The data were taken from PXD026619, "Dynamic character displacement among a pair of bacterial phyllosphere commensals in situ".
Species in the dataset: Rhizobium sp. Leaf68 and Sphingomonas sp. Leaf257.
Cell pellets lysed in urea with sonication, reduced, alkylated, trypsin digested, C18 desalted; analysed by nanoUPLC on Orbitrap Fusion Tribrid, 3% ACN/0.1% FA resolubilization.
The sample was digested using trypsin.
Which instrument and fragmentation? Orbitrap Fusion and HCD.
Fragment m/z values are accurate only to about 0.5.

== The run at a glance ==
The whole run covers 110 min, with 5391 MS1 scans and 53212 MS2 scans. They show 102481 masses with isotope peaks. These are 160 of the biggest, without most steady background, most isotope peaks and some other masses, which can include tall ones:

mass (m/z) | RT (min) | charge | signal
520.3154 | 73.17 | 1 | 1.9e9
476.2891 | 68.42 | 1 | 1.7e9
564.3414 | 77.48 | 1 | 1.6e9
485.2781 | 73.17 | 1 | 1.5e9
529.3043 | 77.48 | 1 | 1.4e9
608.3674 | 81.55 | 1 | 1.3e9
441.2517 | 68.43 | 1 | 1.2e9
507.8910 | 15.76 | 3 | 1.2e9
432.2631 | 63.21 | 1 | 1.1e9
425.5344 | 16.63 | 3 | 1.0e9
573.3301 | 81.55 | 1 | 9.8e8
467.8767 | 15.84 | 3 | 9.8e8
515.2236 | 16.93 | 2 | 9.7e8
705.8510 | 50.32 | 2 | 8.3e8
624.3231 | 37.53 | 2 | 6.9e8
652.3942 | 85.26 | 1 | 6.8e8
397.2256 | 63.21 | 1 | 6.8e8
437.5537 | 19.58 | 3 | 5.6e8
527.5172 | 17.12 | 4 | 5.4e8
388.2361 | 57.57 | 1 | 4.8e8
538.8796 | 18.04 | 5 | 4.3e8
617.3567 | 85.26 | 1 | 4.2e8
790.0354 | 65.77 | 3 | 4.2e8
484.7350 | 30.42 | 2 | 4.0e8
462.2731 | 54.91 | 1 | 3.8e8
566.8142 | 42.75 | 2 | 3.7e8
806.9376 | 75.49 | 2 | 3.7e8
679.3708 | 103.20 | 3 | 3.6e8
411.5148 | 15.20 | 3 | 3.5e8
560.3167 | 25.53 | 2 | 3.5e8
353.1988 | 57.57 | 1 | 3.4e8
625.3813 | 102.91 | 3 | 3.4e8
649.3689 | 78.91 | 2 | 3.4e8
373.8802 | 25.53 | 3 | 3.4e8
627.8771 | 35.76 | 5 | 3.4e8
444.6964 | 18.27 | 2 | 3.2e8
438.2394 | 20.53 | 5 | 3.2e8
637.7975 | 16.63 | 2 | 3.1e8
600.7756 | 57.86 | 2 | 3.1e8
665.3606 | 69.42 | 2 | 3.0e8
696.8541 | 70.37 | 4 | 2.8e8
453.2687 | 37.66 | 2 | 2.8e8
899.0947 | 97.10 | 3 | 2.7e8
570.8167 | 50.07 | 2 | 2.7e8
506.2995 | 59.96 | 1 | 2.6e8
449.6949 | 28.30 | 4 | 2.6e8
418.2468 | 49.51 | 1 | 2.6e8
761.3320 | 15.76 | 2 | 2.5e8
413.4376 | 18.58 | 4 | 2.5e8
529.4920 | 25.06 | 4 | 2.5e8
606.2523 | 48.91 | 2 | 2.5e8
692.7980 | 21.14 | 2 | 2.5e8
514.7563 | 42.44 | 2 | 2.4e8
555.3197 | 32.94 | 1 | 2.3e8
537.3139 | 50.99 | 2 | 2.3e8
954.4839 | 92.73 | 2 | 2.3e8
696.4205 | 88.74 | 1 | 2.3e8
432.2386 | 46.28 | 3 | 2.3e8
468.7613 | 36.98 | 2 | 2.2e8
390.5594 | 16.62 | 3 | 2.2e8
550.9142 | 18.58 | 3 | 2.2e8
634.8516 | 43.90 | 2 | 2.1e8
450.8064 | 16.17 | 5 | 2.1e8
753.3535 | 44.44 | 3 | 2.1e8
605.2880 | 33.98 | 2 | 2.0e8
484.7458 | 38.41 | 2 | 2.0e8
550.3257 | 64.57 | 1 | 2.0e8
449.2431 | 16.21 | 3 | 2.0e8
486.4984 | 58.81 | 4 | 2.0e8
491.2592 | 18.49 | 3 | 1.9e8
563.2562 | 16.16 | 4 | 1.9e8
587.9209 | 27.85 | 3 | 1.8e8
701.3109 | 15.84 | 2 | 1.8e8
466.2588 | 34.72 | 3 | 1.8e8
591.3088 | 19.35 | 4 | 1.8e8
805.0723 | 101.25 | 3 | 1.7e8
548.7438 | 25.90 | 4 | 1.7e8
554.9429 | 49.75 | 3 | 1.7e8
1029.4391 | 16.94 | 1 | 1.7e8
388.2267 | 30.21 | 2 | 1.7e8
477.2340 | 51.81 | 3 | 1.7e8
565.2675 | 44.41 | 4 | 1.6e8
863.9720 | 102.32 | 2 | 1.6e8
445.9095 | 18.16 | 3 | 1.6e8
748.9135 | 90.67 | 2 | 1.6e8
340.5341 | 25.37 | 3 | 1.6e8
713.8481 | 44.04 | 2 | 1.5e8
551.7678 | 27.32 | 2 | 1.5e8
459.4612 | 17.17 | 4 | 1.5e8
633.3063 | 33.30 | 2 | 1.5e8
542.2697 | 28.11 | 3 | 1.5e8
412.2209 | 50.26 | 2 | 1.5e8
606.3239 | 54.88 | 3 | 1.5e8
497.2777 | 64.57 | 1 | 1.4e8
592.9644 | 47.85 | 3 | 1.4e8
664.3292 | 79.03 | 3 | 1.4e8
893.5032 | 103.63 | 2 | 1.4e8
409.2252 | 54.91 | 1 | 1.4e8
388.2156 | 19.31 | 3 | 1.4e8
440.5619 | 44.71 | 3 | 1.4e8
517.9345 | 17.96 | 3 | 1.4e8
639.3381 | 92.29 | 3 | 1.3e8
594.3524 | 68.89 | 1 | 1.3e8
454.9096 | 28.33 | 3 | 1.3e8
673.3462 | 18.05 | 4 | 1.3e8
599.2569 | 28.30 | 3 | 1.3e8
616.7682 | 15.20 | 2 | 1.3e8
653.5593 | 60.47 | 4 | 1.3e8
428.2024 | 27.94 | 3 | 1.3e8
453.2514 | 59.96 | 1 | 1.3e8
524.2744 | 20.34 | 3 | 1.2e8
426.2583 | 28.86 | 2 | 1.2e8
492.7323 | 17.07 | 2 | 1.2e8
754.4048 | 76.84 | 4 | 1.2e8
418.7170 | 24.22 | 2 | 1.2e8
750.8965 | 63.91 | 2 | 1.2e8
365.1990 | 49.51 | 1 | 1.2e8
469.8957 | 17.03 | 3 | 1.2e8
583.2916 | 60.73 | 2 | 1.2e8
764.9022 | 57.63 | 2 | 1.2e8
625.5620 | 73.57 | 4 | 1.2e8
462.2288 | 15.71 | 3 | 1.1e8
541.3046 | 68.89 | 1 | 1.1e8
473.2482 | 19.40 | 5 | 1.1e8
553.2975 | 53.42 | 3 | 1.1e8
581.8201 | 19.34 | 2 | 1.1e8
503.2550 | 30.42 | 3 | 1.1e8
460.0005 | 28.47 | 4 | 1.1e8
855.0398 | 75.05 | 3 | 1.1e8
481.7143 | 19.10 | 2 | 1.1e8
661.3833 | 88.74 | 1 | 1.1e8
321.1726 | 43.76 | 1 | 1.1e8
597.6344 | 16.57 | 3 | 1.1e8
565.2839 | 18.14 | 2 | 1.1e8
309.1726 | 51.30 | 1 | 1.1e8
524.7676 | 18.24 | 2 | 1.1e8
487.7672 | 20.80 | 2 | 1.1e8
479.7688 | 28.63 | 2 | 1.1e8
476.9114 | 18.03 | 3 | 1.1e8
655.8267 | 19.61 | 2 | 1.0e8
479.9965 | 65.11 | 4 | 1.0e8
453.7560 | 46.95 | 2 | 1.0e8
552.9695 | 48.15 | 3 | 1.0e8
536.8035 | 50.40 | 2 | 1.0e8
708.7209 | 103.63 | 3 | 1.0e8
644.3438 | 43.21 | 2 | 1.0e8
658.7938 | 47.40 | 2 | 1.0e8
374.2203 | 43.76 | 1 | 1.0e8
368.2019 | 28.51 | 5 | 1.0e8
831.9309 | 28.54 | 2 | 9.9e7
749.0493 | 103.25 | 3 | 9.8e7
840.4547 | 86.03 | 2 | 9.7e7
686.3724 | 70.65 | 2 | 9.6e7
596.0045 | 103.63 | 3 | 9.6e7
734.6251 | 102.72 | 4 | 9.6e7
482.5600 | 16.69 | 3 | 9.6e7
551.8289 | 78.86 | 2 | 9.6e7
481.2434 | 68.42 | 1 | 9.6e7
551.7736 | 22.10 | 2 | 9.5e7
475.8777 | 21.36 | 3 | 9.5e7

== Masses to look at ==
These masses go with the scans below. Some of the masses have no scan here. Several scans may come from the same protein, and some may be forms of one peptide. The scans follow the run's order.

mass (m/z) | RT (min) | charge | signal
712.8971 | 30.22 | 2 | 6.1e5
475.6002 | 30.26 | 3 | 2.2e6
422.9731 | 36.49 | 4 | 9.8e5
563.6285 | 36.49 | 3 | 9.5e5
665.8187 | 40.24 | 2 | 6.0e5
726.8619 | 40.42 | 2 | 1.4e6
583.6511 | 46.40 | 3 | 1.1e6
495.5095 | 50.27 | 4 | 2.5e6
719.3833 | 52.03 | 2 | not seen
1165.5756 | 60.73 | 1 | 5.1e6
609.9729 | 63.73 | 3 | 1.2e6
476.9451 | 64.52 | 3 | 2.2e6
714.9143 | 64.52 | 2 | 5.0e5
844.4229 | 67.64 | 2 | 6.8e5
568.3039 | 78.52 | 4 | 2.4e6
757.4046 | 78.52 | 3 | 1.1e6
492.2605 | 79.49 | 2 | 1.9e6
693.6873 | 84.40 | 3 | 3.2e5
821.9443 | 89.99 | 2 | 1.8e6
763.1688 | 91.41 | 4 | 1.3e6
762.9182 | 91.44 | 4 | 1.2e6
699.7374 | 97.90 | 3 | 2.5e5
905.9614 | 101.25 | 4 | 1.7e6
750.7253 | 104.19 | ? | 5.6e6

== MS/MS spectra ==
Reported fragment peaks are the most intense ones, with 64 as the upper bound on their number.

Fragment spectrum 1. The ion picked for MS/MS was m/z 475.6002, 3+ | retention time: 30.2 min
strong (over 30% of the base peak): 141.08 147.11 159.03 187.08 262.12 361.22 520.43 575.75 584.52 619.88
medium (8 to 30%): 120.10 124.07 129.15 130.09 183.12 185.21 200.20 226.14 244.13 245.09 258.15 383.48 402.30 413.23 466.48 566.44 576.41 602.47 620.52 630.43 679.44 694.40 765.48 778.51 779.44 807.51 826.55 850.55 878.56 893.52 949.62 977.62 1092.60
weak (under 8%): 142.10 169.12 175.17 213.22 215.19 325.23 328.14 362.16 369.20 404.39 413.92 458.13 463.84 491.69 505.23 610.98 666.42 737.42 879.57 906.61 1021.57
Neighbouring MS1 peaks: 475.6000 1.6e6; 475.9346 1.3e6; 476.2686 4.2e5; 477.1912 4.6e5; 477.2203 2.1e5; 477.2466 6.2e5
Ions assigned: 129.15 [y1-18], 147.11 [y1], 159.03 [a2], 169.12 [b2-18], 187.08 [b2], 244.13 [y2-18], 258.15 [b3], 262.12 [y2], 361.22 [y3], 362.16 [y3 M+1], 369.20 [b4-17], 491.69 [y9(2+)], 520.43 [y10(2+)], 584.52 [y11(2+)], 610.98 [y12-18(2+)], 619.88 [y12(2+)], 630.43 [y6], 826.55 [y8], 1021.57 [y10-18]
Call: GEAQGRPVGVIVDK (0.99)

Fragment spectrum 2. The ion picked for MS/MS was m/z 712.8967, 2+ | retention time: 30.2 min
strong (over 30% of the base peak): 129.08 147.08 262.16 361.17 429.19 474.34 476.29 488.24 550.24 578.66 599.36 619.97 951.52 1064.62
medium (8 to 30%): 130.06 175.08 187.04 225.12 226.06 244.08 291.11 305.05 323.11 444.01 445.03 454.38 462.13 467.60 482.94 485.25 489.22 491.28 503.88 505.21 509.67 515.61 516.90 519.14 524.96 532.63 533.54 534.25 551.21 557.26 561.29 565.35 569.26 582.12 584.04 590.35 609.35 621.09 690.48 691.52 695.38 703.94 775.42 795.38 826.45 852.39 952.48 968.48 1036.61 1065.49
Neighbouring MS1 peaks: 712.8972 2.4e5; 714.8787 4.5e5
The same neutral mass as scan 1, in a different charge state and at about the same time. Recurring here: that scan's b2, y1, y2, y3, y8 and y12(2+).
Ions assigned: 129.08 [y1-18], 147.08 [y1], 187.04 [b2], 262.16 [y2], 361.17 [y3], 474.34 [y4], 476.29 [b10(2+)], 599.36 [b6], 619.97 [y12(2+)], 703.94 [precursor-18(2+)], 795.38 [b8], 826.45 [y8], 852.39 [b9], 951.52 [b10], 952.48 [b10 M+1], 1036.61 [a11], 1064.62 [b11], 1065.49 [b11 M+1]
Call: GEAQGRPVGVIVDK (0.99)

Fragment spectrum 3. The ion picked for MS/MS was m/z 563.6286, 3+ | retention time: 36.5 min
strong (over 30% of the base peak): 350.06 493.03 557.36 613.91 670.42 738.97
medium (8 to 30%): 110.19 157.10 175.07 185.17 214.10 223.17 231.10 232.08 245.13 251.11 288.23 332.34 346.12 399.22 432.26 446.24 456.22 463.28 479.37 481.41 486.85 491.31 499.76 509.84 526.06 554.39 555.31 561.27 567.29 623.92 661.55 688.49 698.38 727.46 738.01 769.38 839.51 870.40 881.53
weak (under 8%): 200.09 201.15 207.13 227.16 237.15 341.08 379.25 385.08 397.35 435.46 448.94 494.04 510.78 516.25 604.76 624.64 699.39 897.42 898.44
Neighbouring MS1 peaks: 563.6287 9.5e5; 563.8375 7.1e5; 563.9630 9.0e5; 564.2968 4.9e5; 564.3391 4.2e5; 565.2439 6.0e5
Ions assigned: 110.19 [H immonium], 157.10 [y1-18], 175.07 [y1], 185.17 [a2], 346.12 [b6(2+)], 350.06 [y6(2+) or b3], 385.08 [y7(2+)], 446.24 [y4], 463.28 [b4], 493.03 [y13(3+)], 499.76 [y9(2+)], 557.36 [y10(2+)], 561.27 [y5], 604.76 [y11-18(2+)], 613.91 [y11(2+)], 670.42 [y12(2+)], 698.38 [y6], 699.39 [y6 M+1], 738.97 [y13(2+)], 769.38 [y7], 870.40 [y8]
Call: IVHLIDQTAHDAAER (0.99)

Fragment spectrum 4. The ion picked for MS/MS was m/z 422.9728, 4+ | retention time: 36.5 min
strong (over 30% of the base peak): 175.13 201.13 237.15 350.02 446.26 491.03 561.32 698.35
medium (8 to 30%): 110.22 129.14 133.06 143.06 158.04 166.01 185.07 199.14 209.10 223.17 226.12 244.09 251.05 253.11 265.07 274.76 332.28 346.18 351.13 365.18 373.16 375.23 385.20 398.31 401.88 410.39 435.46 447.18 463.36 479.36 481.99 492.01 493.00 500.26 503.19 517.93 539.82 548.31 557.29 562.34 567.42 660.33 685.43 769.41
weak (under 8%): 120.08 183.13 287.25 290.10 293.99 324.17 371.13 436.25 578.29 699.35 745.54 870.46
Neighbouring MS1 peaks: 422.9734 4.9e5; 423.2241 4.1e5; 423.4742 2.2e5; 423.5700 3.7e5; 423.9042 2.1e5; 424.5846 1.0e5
The same neutral mass as scan 3, at another charge and at about the same time. Shared peaks include scan 3's y1, y4, y5, y6, y7, y7(2+), y8 and y10(2+).
Ions assigned: 110.22 [H immonium], 175.13 [y1], 287.25 [y2-17], 332.28 [b3-18], 375.23 [y3], 385.20 [y7(2+)], 410.39 [b7(2+)], 446.26 [y4], 447.18 [y4 M+1], 463.36 [b4], 557.29 [y10(2+)], 561.32 [y5], 562.34 [y5 M+1], 698.35 [y6], 699.35 [y6 M+1], 769.41 [y7], 870.46 [y8]
Call: IVHLIDQTAHDAAER (0.99)

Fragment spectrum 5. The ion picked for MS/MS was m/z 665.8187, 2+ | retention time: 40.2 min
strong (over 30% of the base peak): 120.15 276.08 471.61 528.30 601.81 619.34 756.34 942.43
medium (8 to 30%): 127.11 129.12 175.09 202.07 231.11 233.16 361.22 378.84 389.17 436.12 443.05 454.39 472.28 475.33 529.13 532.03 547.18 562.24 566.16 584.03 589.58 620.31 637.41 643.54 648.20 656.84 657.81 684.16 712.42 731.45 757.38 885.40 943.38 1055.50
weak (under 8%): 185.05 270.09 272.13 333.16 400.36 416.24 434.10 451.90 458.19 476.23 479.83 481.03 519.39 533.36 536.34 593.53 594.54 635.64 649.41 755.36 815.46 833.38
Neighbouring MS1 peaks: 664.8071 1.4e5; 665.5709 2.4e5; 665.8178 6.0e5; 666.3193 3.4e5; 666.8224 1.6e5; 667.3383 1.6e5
Ions assigned: 120.15 [F immonium], 129.12 [b2], 175.09 [y1], 272.13 [y2-17], 276.08 [b3], 361.22 [a4], 378.84 [y6(2+)], 389.17 [b4], 458.19 [y3-17], 471.61 [y8(2+)], 475.33 [y3], 519.39 [y9-18(2+)], 528.30 [y9(2+)], 562.24 [y4], 601.81 [y10(2+)], 619.34 [y5], 620.31 [y5 M+1], 637.41 [y11(2+)], 656.84 [precursor-18(2+)], 712.42 [b7], 756.34 [y6], 757.38 [y6 M+1], 885.40 [y7], 942.43 [y8], 943.38 [y8 M+1], 1055.50 [y9]
Call: GAFIGEHGSWNR (0.99)

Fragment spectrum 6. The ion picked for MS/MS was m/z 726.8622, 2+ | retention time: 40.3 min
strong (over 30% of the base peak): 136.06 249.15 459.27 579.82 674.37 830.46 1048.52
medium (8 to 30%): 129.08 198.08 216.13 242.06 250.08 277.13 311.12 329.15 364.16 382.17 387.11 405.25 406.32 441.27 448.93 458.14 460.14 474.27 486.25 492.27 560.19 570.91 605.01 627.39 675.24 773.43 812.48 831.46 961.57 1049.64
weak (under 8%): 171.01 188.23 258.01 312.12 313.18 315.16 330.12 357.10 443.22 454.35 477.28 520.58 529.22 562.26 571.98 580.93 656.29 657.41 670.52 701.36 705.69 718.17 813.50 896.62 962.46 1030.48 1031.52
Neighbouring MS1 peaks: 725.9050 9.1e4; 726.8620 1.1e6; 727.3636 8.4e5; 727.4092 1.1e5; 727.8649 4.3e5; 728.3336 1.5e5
Ions assigned: 129.08 [y1-18], 249.15 [a2], 277.13 [b2], 387.11 [b3-18 or y8(2+)], 405.25 [b3], 441.27 [y5-18], 459.27 [y5], 460.14 [y5 M+1], 474.27 [b4-18], 492.27 [b4], 560.19 [y6], 579.82 [y12-18(2+)], 656.29 [y7-18], 657.41 [y7-17], 674.37 [y7], 675.24 [y7 M+1], 773.43 [y8], 812.48 [y9-18], 830.46 [y9], 831.46 [y9 M+1], 961.57 [y10], 962.46 [y10 M+1], 1030.48 [y11-18], 1031.52 [y11-17], 1048.52 [y11], 1049.64 [y11 M+1]
Call: YLQSMGVNTPGSAK (0.99)

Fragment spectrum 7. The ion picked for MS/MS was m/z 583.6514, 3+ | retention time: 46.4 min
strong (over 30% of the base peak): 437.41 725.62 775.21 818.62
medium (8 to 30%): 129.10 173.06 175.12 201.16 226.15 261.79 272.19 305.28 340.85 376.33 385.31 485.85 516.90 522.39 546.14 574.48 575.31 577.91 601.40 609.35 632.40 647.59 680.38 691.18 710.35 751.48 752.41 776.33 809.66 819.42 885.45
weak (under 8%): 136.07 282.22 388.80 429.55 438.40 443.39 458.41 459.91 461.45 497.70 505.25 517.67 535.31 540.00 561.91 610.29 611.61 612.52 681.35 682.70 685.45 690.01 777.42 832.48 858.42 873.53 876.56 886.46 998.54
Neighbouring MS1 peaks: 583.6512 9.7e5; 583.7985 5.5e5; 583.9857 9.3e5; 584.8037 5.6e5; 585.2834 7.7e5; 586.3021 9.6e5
Ions assigned: 173.06 [a2], 175.12 [y1], 201.16 [b2], 261.79 [y4(2+)], 272.19 [y2], 282.22 [b3-18], 305.28 [y5(2+)], 340.85 [y6(2+)], 376.33 [y7(2+)], 385.31 [y3], 443.39 [b9(2+)], 461.45 [y9(2+)], 505.25 [y4-17], 516.90 [y10-18(2+) or y15(3+)], 522.39 [y4], 535.31 [b11(2+)], 561.91 [b12-18(2+)], 577.91 [precursor-18(3+)], 609.35 [y5], 610.29 [y5 M+1], 632.40 [y12(2+)], 680.38 [y6], 690.01 [y13(2+)], 725.62 [y14(2+)], 751.48 [y7], 752.41 [y7 M+1], 775.21 [y15(2+)], 809.66 [y16-18(2+)], 818.62 [y16(2+)], 885.45 [b9], 886.46 [b9 M+1], 998.54 [b10]
Call: LSVADRGEGIAASHLPR (0.99)

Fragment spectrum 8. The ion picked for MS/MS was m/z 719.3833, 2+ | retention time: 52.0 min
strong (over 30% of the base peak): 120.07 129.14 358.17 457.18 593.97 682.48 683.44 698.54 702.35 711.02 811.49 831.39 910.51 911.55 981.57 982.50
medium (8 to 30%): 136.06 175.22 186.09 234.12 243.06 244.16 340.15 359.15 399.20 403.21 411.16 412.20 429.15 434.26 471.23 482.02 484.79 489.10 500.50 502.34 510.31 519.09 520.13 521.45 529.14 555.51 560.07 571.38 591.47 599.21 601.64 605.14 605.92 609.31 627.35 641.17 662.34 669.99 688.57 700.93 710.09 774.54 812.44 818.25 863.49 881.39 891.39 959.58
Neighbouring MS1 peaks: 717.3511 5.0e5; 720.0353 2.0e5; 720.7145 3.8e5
Ions assigned: 120.07 [F immonium], 129.14 [y1-18], 234.12 [y2], 243.06 [b3], 340.15 [b4-18], 358.17 [b4], 359.15 [b4 M+1], 434.26 [y4], 457.18 [b5], 510.31 [b6-18], 609.31 [b7-18], 627.35 [b7], 662.34 [y12(2+)], 682.48 [y6], 811.49 [y7], 812.44 [y7 M+1], 910.51 [y8], 911.55 [y8 M+1], 981.57 [y9]
Call: GGKDVAVEFTSLSK (0.99)

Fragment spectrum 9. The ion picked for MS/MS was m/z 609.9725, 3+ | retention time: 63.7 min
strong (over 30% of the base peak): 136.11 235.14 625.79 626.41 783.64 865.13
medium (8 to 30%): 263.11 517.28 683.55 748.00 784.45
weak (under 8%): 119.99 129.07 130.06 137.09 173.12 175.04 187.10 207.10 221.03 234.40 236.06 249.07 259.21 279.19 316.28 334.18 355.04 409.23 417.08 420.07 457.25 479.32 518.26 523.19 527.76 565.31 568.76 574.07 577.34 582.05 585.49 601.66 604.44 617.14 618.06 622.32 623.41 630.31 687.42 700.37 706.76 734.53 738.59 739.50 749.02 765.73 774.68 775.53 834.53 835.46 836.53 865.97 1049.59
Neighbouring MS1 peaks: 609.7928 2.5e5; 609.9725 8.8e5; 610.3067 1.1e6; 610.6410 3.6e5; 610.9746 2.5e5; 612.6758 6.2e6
Ions assigned: 136.11 [Y immonium], 175.04 [y1], 235.14 [a2], 259.21 [y5(2+)], 263.11 [b2], 334.18 [b3], 517.28 [y5], 518.26 [y5 M+1], 577.34 [y10(2+)], 625.79 [y11(2+)], 683.55 [y12(2+)], 748.00 [y13(2+)], 783.64 [y14(2+)], 834.53 [y8], 835.46 [y8 M+1], 865.13 [y15(2+)]
Call: VYAEDPYRGFLPSTGR (0.99)

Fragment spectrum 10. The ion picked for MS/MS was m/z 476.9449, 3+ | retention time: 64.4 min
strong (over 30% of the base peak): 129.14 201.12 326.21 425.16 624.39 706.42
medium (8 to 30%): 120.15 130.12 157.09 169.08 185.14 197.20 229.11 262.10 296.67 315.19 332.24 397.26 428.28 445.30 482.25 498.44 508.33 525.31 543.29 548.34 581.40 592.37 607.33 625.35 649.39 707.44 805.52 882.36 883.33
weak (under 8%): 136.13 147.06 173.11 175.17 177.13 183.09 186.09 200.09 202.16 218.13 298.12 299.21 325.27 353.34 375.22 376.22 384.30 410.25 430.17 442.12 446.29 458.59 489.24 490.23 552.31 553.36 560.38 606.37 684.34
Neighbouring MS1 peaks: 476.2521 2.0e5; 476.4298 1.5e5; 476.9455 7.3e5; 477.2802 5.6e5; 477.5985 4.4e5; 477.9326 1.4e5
Ions assigned: 120.15 [F immonium], 129.14 [y1-18], 147.06 [y1], 183.09 [b2-17], 201.12 [y2-17], 218.13 [y2], 296.67 [y5(2+)], 315.19 [y3-17], 325.27 [y6(2+)], 332.24 [y3], 410.25 [b9-18(2+)], 428.28 [y4-17], 445.30 [y4], 446.29 [y4 M+1], 508.33 [b5-17 or y10-18(2+)], 525.31 [b5], 592.37 [y5], 607.33 [b6-17], 624.39 [b6], 625.35 [b6 M+1], 649.39 [y6], 706.42 [y7], 707.44 [y7 M+1], 805.52 [y8]
Call: AKPVEVVGGFLNAK (0.99)

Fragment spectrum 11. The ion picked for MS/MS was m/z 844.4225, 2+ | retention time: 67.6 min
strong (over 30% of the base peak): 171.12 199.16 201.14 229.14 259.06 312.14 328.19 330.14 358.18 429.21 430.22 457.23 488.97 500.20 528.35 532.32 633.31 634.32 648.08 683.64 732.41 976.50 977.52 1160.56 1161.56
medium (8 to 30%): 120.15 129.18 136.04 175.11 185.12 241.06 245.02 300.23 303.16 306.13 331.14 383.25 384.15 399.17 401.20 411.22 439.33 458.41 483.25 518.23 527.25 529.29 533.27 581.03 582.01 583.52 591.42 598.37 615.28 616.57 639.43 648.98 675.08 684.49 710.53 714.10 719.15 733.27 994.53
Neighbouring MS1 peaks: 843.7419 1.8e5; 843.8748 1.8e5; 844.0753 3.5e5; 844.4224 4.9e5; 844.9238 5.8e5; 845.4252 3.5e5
Ions assigned: 120.15 [F immonium], 171.12 [a2], 175.11 [y1], 199.16 [b2], 300.23 [a3], 306.13 [y2], 328.19 [b3], 429.21 [a4], 439.33 [b4-18], 457.23 [b4], 458.41 [b4 M+1], 488.97 [y8(2+)], 528.35 [b5], 529.29 [b5 M+1], 532.32 [y4 or y9(2+)], 581.03 [y10(2+)], 615.28 [y5-18], 616.57 [y11(2+)], 633.31 [y5], 634.32 [y5 M+1], 732.41 [y6], 976.50 [y8], 977.52 [y8 M+1], 1160.56 [y10], 1161.56 [y10 M+1]
Call: VVEEAPSPFVTPEMR (0.99)

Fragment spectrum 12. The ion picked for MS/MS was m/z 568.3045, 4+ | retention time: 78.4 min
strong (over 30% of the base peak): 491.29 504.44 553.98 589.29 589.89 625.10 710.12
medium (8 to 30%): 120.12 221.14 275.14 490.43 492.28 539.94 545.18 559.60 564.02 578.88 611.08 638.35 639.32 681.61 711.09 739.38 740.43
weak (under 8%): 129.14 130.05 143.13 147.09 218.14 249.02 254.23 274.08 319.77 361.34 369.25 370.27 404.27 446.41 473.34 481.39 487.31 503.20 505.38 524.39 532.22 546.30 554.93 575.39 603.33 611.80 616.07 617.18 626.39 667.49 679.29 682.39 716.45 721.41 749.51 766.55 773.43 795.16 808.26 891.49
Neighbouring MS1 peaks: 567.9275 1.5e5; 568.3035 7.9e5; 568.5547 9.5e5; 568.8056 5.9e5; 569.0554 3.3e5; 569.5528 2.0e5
Ions assigned: 120.12 [F immonium], 147.09 [y1], 218.14 [y2], 254.23 [b2], 275.14 [y3], 369.25 [b3], 404.27 [y4], 491.29 [y5], 492.28 [y5 M+1], 504.44 [b9(2+)], 532.22 [b4], 553.98 [b10(2+)], 564.02 [precursor-18(4+)], 589.29 [b11(2+)], 603.33 [b5], 625.10 [b12(2+)], 638.35 [y6], 639.32 [y6 M+1], 681.61 [b13(2+)], 710.12 [b14(2+)], 716.45 [b6], 721.41 [y7-18], 739.38 [y7], 740.43 [y7 M+1], 749.51 [y15(2+)], 766.55 [b15(2+)], 773.43 [b7], 891.49 [y9-18]
Call: RPDYALGPHVAALGLTFSEGAK (0.99)

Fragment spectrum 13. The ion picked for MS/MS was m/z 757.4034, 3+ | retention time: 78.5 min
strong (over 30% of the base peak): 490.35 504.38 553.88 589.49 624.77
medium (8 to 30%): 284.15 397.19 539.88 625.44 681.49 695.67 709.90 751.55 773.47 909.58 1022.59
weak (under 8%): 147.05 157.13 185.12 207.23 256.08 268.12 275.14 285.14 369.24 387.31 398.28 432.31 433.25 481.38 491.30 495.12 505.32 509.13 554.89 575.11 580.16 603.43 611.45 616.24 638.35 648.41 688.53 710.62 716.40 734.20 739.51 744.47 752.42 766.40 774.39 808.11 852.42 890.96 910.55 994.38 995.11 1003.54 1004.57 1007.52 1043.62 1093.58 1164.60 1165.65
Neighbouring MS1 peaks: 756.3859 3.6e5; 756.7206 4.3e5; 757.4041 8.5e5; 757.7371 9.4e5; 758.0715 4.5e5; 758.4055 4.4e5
Same neutral mass as scan 12, at another charge and at about the same time. Recurring here: scan 12's b11(2+), b12(2+), b13(2+), b14(2+), b15(2+), y3, y6 and y7.
Ions assigned: 185.12 [b3(2+)], 275.14 [y3], 369.24 [b3], 504.38 [b9(2+)], 553.88 [b10(2+)], 589.49 [b11(2+)], 603.43 [b5], 624.77 [b12(2+)], 638.35 [y6], 681.49 [b13(2+)], 709.90 [b14(2+)], 716.40 [b6], 739.51 [y7], 751.55 [precursor-18(3+)], 766.40 [b15(2+)], 773.47 [b7], 774.39 [b7 M+1], 909.58 [y9], 910.55 [y9 M+1], 1007.52 [b9], 1022.59 [y10], 1093.58 [y11], 1164.60 [y12], 1165.65 [y12 M+1]
Call: RPDYALGPHVAALGLTFSEGAK (0.99)

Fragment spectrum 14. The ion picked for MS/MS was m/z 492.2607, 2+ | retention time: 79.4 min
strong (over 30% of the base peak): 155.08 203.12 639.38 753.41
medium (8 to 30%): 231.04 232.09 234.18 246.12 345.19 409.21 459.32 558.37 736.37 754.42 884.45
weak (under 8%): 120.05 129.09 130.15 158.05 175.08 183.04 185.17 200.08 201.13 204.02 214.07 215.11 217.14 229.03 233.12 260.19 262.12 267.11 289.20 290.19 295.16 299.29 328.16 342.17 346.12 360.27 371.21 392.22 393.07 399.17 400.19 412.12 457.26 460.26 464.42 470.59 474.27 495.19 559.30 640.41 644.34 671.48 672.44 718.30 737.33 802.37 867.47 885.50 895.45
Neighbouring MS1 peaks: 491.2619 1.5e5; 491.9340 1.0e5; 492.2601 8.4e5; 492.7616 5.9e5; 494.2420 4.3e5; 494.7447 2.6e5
Ions assigned: 120.05 [F immonium], 158.05 [y1-17], 175.08 [y1], 203.12 [a2], 215.11 [y2-17], 231.04 [b2], 345.19 [b3 or y3], 639.38 [y5], 640.41 [y5 M+1], 736.37 [y6-17], 737.33 [y6-17 M+1], 753.41 [y6], 754.42 [y6 M+1], 867.47 [y7-17], 884.45 [y7], 885.50 [y7 M+1]
Call: VMNFFLGR (0.99)

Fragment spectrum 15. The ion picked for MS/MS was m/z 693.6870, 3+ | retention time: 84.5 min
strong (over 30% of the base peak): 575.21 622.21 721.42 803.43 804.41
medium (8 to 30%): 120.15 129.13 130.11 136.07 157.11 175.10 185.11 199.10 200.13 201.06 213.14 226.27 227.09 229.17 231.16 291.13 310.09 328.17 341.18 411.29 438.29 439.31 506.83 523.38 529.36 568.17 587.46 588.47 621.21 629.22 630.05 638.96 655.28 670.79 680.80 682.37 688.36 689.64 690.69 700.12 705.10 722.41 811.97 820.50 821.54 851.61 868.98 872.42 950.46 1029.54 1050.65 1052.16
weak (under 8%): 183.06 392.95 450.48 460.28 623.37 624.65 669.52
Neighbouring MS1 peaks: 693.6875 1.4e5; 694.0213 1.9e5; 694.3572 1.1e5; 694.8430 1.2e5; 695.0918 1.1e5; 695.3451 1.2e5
Ions assigned: 120.15 [F immonium], 129.13 [a1 or y1-18], 291.13 [y3], 460.28 [b4], 523.38 [y5], 575.21 [b5], 622.21 [y6], 623.37 [y6 M+1], 638.96 [y12(2+)], 688.36 [b6], 721.42 [y7], 722.41 [y7 M+1], 803.43 [b7], 804.41 [b7 M+1], 820.50 [y8], 821.54 [y8 M+1], 1029.54 [b9], 1050.65 [y10]
Call: RFGVDLDPETEVVVTMGSK (0.98)

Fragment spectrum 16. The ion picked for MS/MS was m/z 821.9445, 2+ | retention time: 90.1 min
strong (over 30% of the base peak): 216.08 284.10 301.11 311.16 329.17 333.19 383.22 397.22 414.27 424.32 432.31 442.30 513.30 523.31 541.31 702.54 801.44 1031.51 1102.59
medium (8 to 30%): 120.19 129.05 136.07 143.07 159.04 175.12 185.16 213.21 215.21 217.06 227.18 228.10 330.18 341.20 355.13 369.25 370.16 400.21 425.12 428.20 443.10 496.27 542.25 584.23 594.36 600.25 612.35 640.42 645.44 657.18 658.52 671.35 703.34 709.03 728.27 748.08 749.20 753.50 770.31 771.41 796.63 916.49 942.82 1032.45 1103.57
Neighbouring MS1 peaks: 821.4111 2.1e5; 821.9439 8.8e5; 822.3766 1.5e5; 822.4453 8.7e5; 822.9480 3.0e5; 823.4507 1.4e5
Ions assigned: 129.05 [y1-18], 216.08 [b3], 311.16 [b4-18], 329.17 [b4], 333.19 [y2], 414.27 [y3-18 or a5], 424.32 [b5-18], 432.31 [y3], 442.30 [b5], 443.10 [b5 M+1], 513.30 [y4-18 or a6], 523.31 [b6-18], 541.31 [b6], 542.25 [b6 M+1], 594.36 [b7-18], 612.35 [b7], 645.44 [y5], 702.54 [y6], 703.34 [y6 M+1], 801.44 [y7], 916.49 [y8], 1031.51 [y9], 1032.45 [y9 M+1], 1102.59 [y10], 1103.57 [y10 M+1]
Call: TGGLLVADDVGNVVWK (0.99)

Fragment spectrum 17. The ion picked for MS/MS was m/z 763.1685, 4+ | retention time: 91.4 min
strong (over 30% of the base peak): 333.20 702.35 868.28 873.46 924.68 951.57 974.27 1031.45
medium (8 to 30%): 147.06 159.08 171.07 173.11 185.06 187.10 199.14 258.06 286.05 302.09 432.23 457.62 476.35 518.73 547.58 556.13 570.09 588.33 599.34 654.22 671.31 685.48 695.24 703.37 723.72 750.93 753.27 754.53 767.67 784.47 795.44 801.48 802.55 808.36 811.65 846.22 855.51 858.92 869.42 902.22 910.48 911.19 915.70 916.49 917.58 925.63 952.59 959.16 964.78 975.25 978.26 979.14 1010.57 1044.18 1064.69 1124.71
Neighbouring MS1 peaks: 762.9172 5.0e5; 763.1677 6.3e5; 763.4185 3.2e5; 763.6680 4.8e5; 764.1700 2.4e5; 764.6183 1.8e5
Ions assigned: 147.06 [y1], 159.08 [W immonium], 187.10 [b2], 258.06 [b3], 333.20 [y2], 432.23 [y3], 476.35 [b10(2+)], 599.34 [b6], 702.35 [y6], 703.37 [y6 M+1], 754.53 [b15(2+)], 784.47 [y7-17], 795.44 [b8], 801.48 [y7], 802.55 [y7 M+1], 811.65 [b17(2+)], 868.28 [b18(2+)], 873.46 [b27(3+)], 915.70 [b19-18(2+)], 916.49 [y8], 924.68 [b19(2+)], 951.57 [b10], 952.59 [b10 M+1], 974.27 [b20(2+)], 1031.45 [y9], 1064.69 [b11], 1124.71 [b23(2+)]
Call: GEAQGRPVGVIVDKTGGLLVADDVGNVVWK isolated at M+1 (0.99)

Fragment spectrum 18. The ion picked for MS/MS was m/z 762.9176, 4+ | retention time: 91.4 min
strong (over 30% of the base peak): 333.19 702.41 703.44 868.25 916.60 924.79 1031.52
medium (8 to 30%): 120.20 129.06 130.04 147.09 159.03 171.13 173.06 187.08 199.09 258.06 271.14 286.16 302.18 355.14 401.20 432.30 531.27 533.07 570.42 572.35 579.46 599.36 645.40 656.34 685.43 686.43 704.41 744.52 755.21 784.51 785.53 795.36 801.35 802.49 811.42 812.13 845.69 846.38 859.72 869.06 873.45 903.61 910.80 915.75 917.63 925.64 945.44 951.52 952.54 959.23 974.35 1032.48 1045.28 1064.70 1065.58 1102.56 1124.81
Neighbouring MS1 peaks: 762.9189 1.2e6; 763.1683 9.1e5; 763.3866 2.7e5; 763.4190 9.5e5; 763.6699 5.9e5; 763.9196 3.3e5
Compared with scan 16, the neutral mass is about 1405.77 Da heavier. Recurring here: scan 16's y2, y3, y5, y6, y7, y8, y9 and y10.
Ions assigned: 147.09 [y1], 187.08 [b2], 258.06 [b3], 333.19 [y2], 401.20 [y7(2+)], 432.30 [y3], 531.27 [y4], 533.07 [b11(2+)], 599.36 [b6], 645.40 [y5], 702.41 [y6], 703.44 [y6 M+1], 795.36 [b8], 801.35 [y7], 802.49 [b17-18(2+) or b25(3+)], 811.42 [b17(2+)], 868.25 [b18(2+)], 916.60 [y8], 917.63 [y8 M+1], 924.79 [b19(2+)], 951.52 [b10], 952.54 [b10 M+1], 974.35 [b20(2+)], 1031.52 [y9], 1032.48 [y9 M+1], 1064.70 [b11], 1065.58 [b11 M+1], 1102.56 [y10], 1124.81 [b23(2+)]
Call: GEAQGRPVGVIVDKTGGLLVADDVGNVVWK (0.99)

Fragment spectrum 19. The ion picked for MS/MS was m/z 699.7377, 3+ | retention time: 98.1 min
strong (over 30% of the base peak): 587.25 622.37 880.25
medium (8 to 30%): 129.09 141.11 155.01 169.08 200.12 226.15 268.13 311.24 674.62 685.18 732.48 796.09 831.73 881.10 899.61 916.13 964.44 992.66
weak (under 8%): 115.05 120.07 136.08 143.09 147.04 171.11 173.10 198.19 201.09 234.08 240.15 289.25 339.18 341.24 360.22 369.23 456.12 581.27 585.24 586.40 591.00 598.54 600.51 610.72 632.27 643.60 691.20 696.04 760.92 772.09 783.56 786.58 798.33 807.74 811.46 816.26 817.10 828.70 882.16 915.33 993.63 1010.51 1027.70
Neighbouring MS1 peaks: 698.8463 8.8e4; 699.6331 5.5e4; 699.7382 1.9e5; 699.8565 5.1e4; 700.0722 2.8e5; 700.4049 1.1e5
Ions assigned: 129.09 [y1-18], 136.08 [Y immonium], 143.09 [a2], 147.04 [y1], 171.11 [b2], 200.12 [y2-18], 240.15 [a3], 268.13 [b3], 289.25 [y3], 311.24 [a4], 339.18 [b4], 360.22 [y4], 586.40 [y6], 587.25 [y17(3+)], 696.04 [y13(2+)], 796.09 [y15(2+)], 811.46 [y8-17], 828.70 [y8], 831.73 [y16(2+)], 880.25 [y17(2+)], 899.61 [y9], 964.44 [y19(2+)], 992.66 [y20(2+)], 1027.70 [y10]
Call: LGPAPAAESYLKAELILAAAK (0.99)

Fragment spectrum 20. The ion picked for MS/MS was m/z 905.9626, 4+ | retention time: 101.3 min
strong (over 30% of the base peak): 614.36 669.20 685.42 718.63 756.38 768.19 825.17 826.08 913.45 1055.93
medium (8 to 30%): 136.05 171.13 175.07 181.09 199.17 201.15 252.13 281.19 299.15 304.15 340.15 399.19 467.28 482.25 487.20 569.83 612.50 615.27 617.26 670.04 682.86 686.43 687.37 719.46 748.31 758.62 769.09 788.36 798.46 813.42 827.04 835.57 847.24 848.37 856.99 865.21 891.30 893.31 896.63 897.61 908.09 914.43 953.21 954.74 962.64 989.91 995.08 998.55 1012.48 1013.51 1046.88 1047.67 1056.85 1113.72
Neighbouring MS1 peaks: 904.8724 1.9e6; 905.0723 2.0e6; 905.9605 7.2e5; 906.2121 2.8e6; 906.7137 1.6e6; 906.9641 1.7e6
Ions assigned: 136.05 [Y immonium], 175.07 [y1 or a2], 304.15 [y2], 340.15 [b3], 467.28 [y3], 487.20 [b4], 612.50 [b11(2+)], 614.36 [y4], 615.27 [y4 M+1], 669.20 [b12(2+)], 685.42 [y5], 686.43 [y5 M+1], 687.37 [b6], 718.63 [b13(2+)], 756.38 [y13(2+) or a7], 768.19 [b14(2+)], 798.46 [y6], 813.42 [y14(2+)], 825.17 [b15(2+)], 856.99 [y15(2+)], 913.45 [y7], 914.43 [y7 M+1], 998.55 [b18(2+)], 1012.48 [y8], 1013.51 [y8 M+1], 1055.93 [b19(2+)], 1113.72 [y9]
Call: AMHFTVPRPSVLVVNYPSNPTAETVDLAFYER (0.99)

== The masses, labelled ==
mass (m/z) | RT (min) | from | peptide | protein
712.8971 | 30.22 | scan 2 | GEAQGRPVGVIVDK | Sorbosone dehydrogenase family protein (A0ABU5LQF6)
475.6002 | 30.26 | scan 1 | GEAQGRPVGVIVDK | Sorbosone dehydrogenase family protein (A0ABU5LQF6)
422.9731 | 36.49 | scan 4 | IVHLIDQTAHDAAER | histidine kinase (A0ABU5LKR7)
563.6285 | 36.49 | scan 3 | IVHLIDQTAHDAAER | histidine kinase (A0ABU5LKR7)
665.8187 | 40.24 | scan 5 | GAFIGEHGSWNR | Sorbosone dehydrogenase family protein (A0ABU5LQF6)
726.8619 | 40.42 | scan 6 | YLQSMGVNTPGSAK | LL-diaminopimelate aminotransferase (A0ABU5LQZ2)
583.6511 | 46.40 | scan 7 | LSVADRGEGIAASHLPR | histidine kinase (A0ABU5LKR7)
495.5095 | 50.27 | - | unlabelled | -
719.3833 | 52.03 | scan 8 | GGKDVAVEFTSLSK | LL-diaminopimelate aminotransferase (A0ABU5LQZ2)
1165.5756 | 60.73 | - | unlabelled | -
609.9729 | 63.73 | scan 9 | VYAEDPYRGFLPSTGR | propionyl-CoA carboxylase (A0A147HRQ4)
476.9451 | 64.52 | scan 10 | AKPVEVVGGFLNAK | Sorbosone dehydrogenase family protein (A0ABU5LQF6)
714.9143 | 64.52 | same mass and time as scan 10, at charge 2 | AKPVEVVGGFLNAK | Sorbosone dehydrogenase family protein (A0ABU5LQF6)
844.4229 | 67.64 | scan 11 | VVEEAPSPFVTPEMR | propionyl-CoA carboxylase (A0A147HRQ4)
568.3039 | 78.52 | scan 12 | RPDYALGPHVAALGLTFSEGAK | Sorbosone dehydrogenase family protein (A0ABU5LQF6)
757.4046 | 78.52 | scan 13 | RPDYALGPHVAALGLTFSEGAK | Sorbosone dehydrogenase family protein (A0ABU5LQF6)
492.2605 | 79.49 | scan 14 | VMNFFLGR | Sorbosone dehydrogenase family protein (A0ABU5LQF6)
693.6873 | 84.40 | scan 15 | RFGVDLDPETEVVVTMGSK | LL-diaminopimelate aminotransferase (A0ABU5LQZ2)
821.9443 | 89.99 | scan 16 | TGGLLVADDVGNVVWK | Sorbosone dehydrogenase family protein (A0ABU5LQF6)
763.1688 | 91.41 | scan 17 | GEAQGRPVGVIVDKTGGLLVADDVGNVVWK isolated at M+1 | Sorbosone dehydrogenase family protein (A0ABU5LQF6)
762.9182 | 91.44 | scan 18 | GEAQGRPVGVIVDKTGGLLVADDVGNVVWK | Sorbosone dehydrogenase family protein (A0ABU5LQF6)
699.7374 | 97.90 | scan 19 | LGPAPAAESYLKAELILAAAK | propionyl-CoA carboxylase (A0A147HRQ4)
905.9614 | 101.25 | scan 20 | AMHFTVPRPSVLVVNYPSNPTAETVDLAFYER | LL-diaminopimelate aminotransferase (A0ABU5LQZ2)
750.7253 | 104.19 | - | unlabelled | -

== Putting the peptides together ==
- Scans 1, 2, 5, 10, 12, 13, 14, 16, 17 and 18: 7 peptides of Sorbosone dehydrogenase family protein (N4G62_08895, A0ABU5LQF6, Sphingomonas sanguinis). These scans cover residues 116-123, 331-352, 360-371 and 393-436 of its 441 residues.
- Scans 3, 4 and 7: 2 peptides of histidine kinase (N4G62_00600, A0ABU5LKR7, Sphingomonas sanguinis). These scans cover residues 159-173 and 326-342 of its 414 residues.
- Scans 6, 8, 15 and 20: 4 peptides of LL-diaminopimelate aminotransferase (N4G62_09940, A0ABU5LQZ2, Sphingomonas sanguinis). These scans cover residues 85-103, 159-190, 226-239 and 388-401 of its 403 residues.
- Scans 9, 11 and 19: 3 peptides of propionyl-CoA carboxylase (NS319_18045, A0A147HRQ4, Sphingomonas sanguinis). These scans cover residues 51-71, 238-252 and 343-358 of its 665 residues.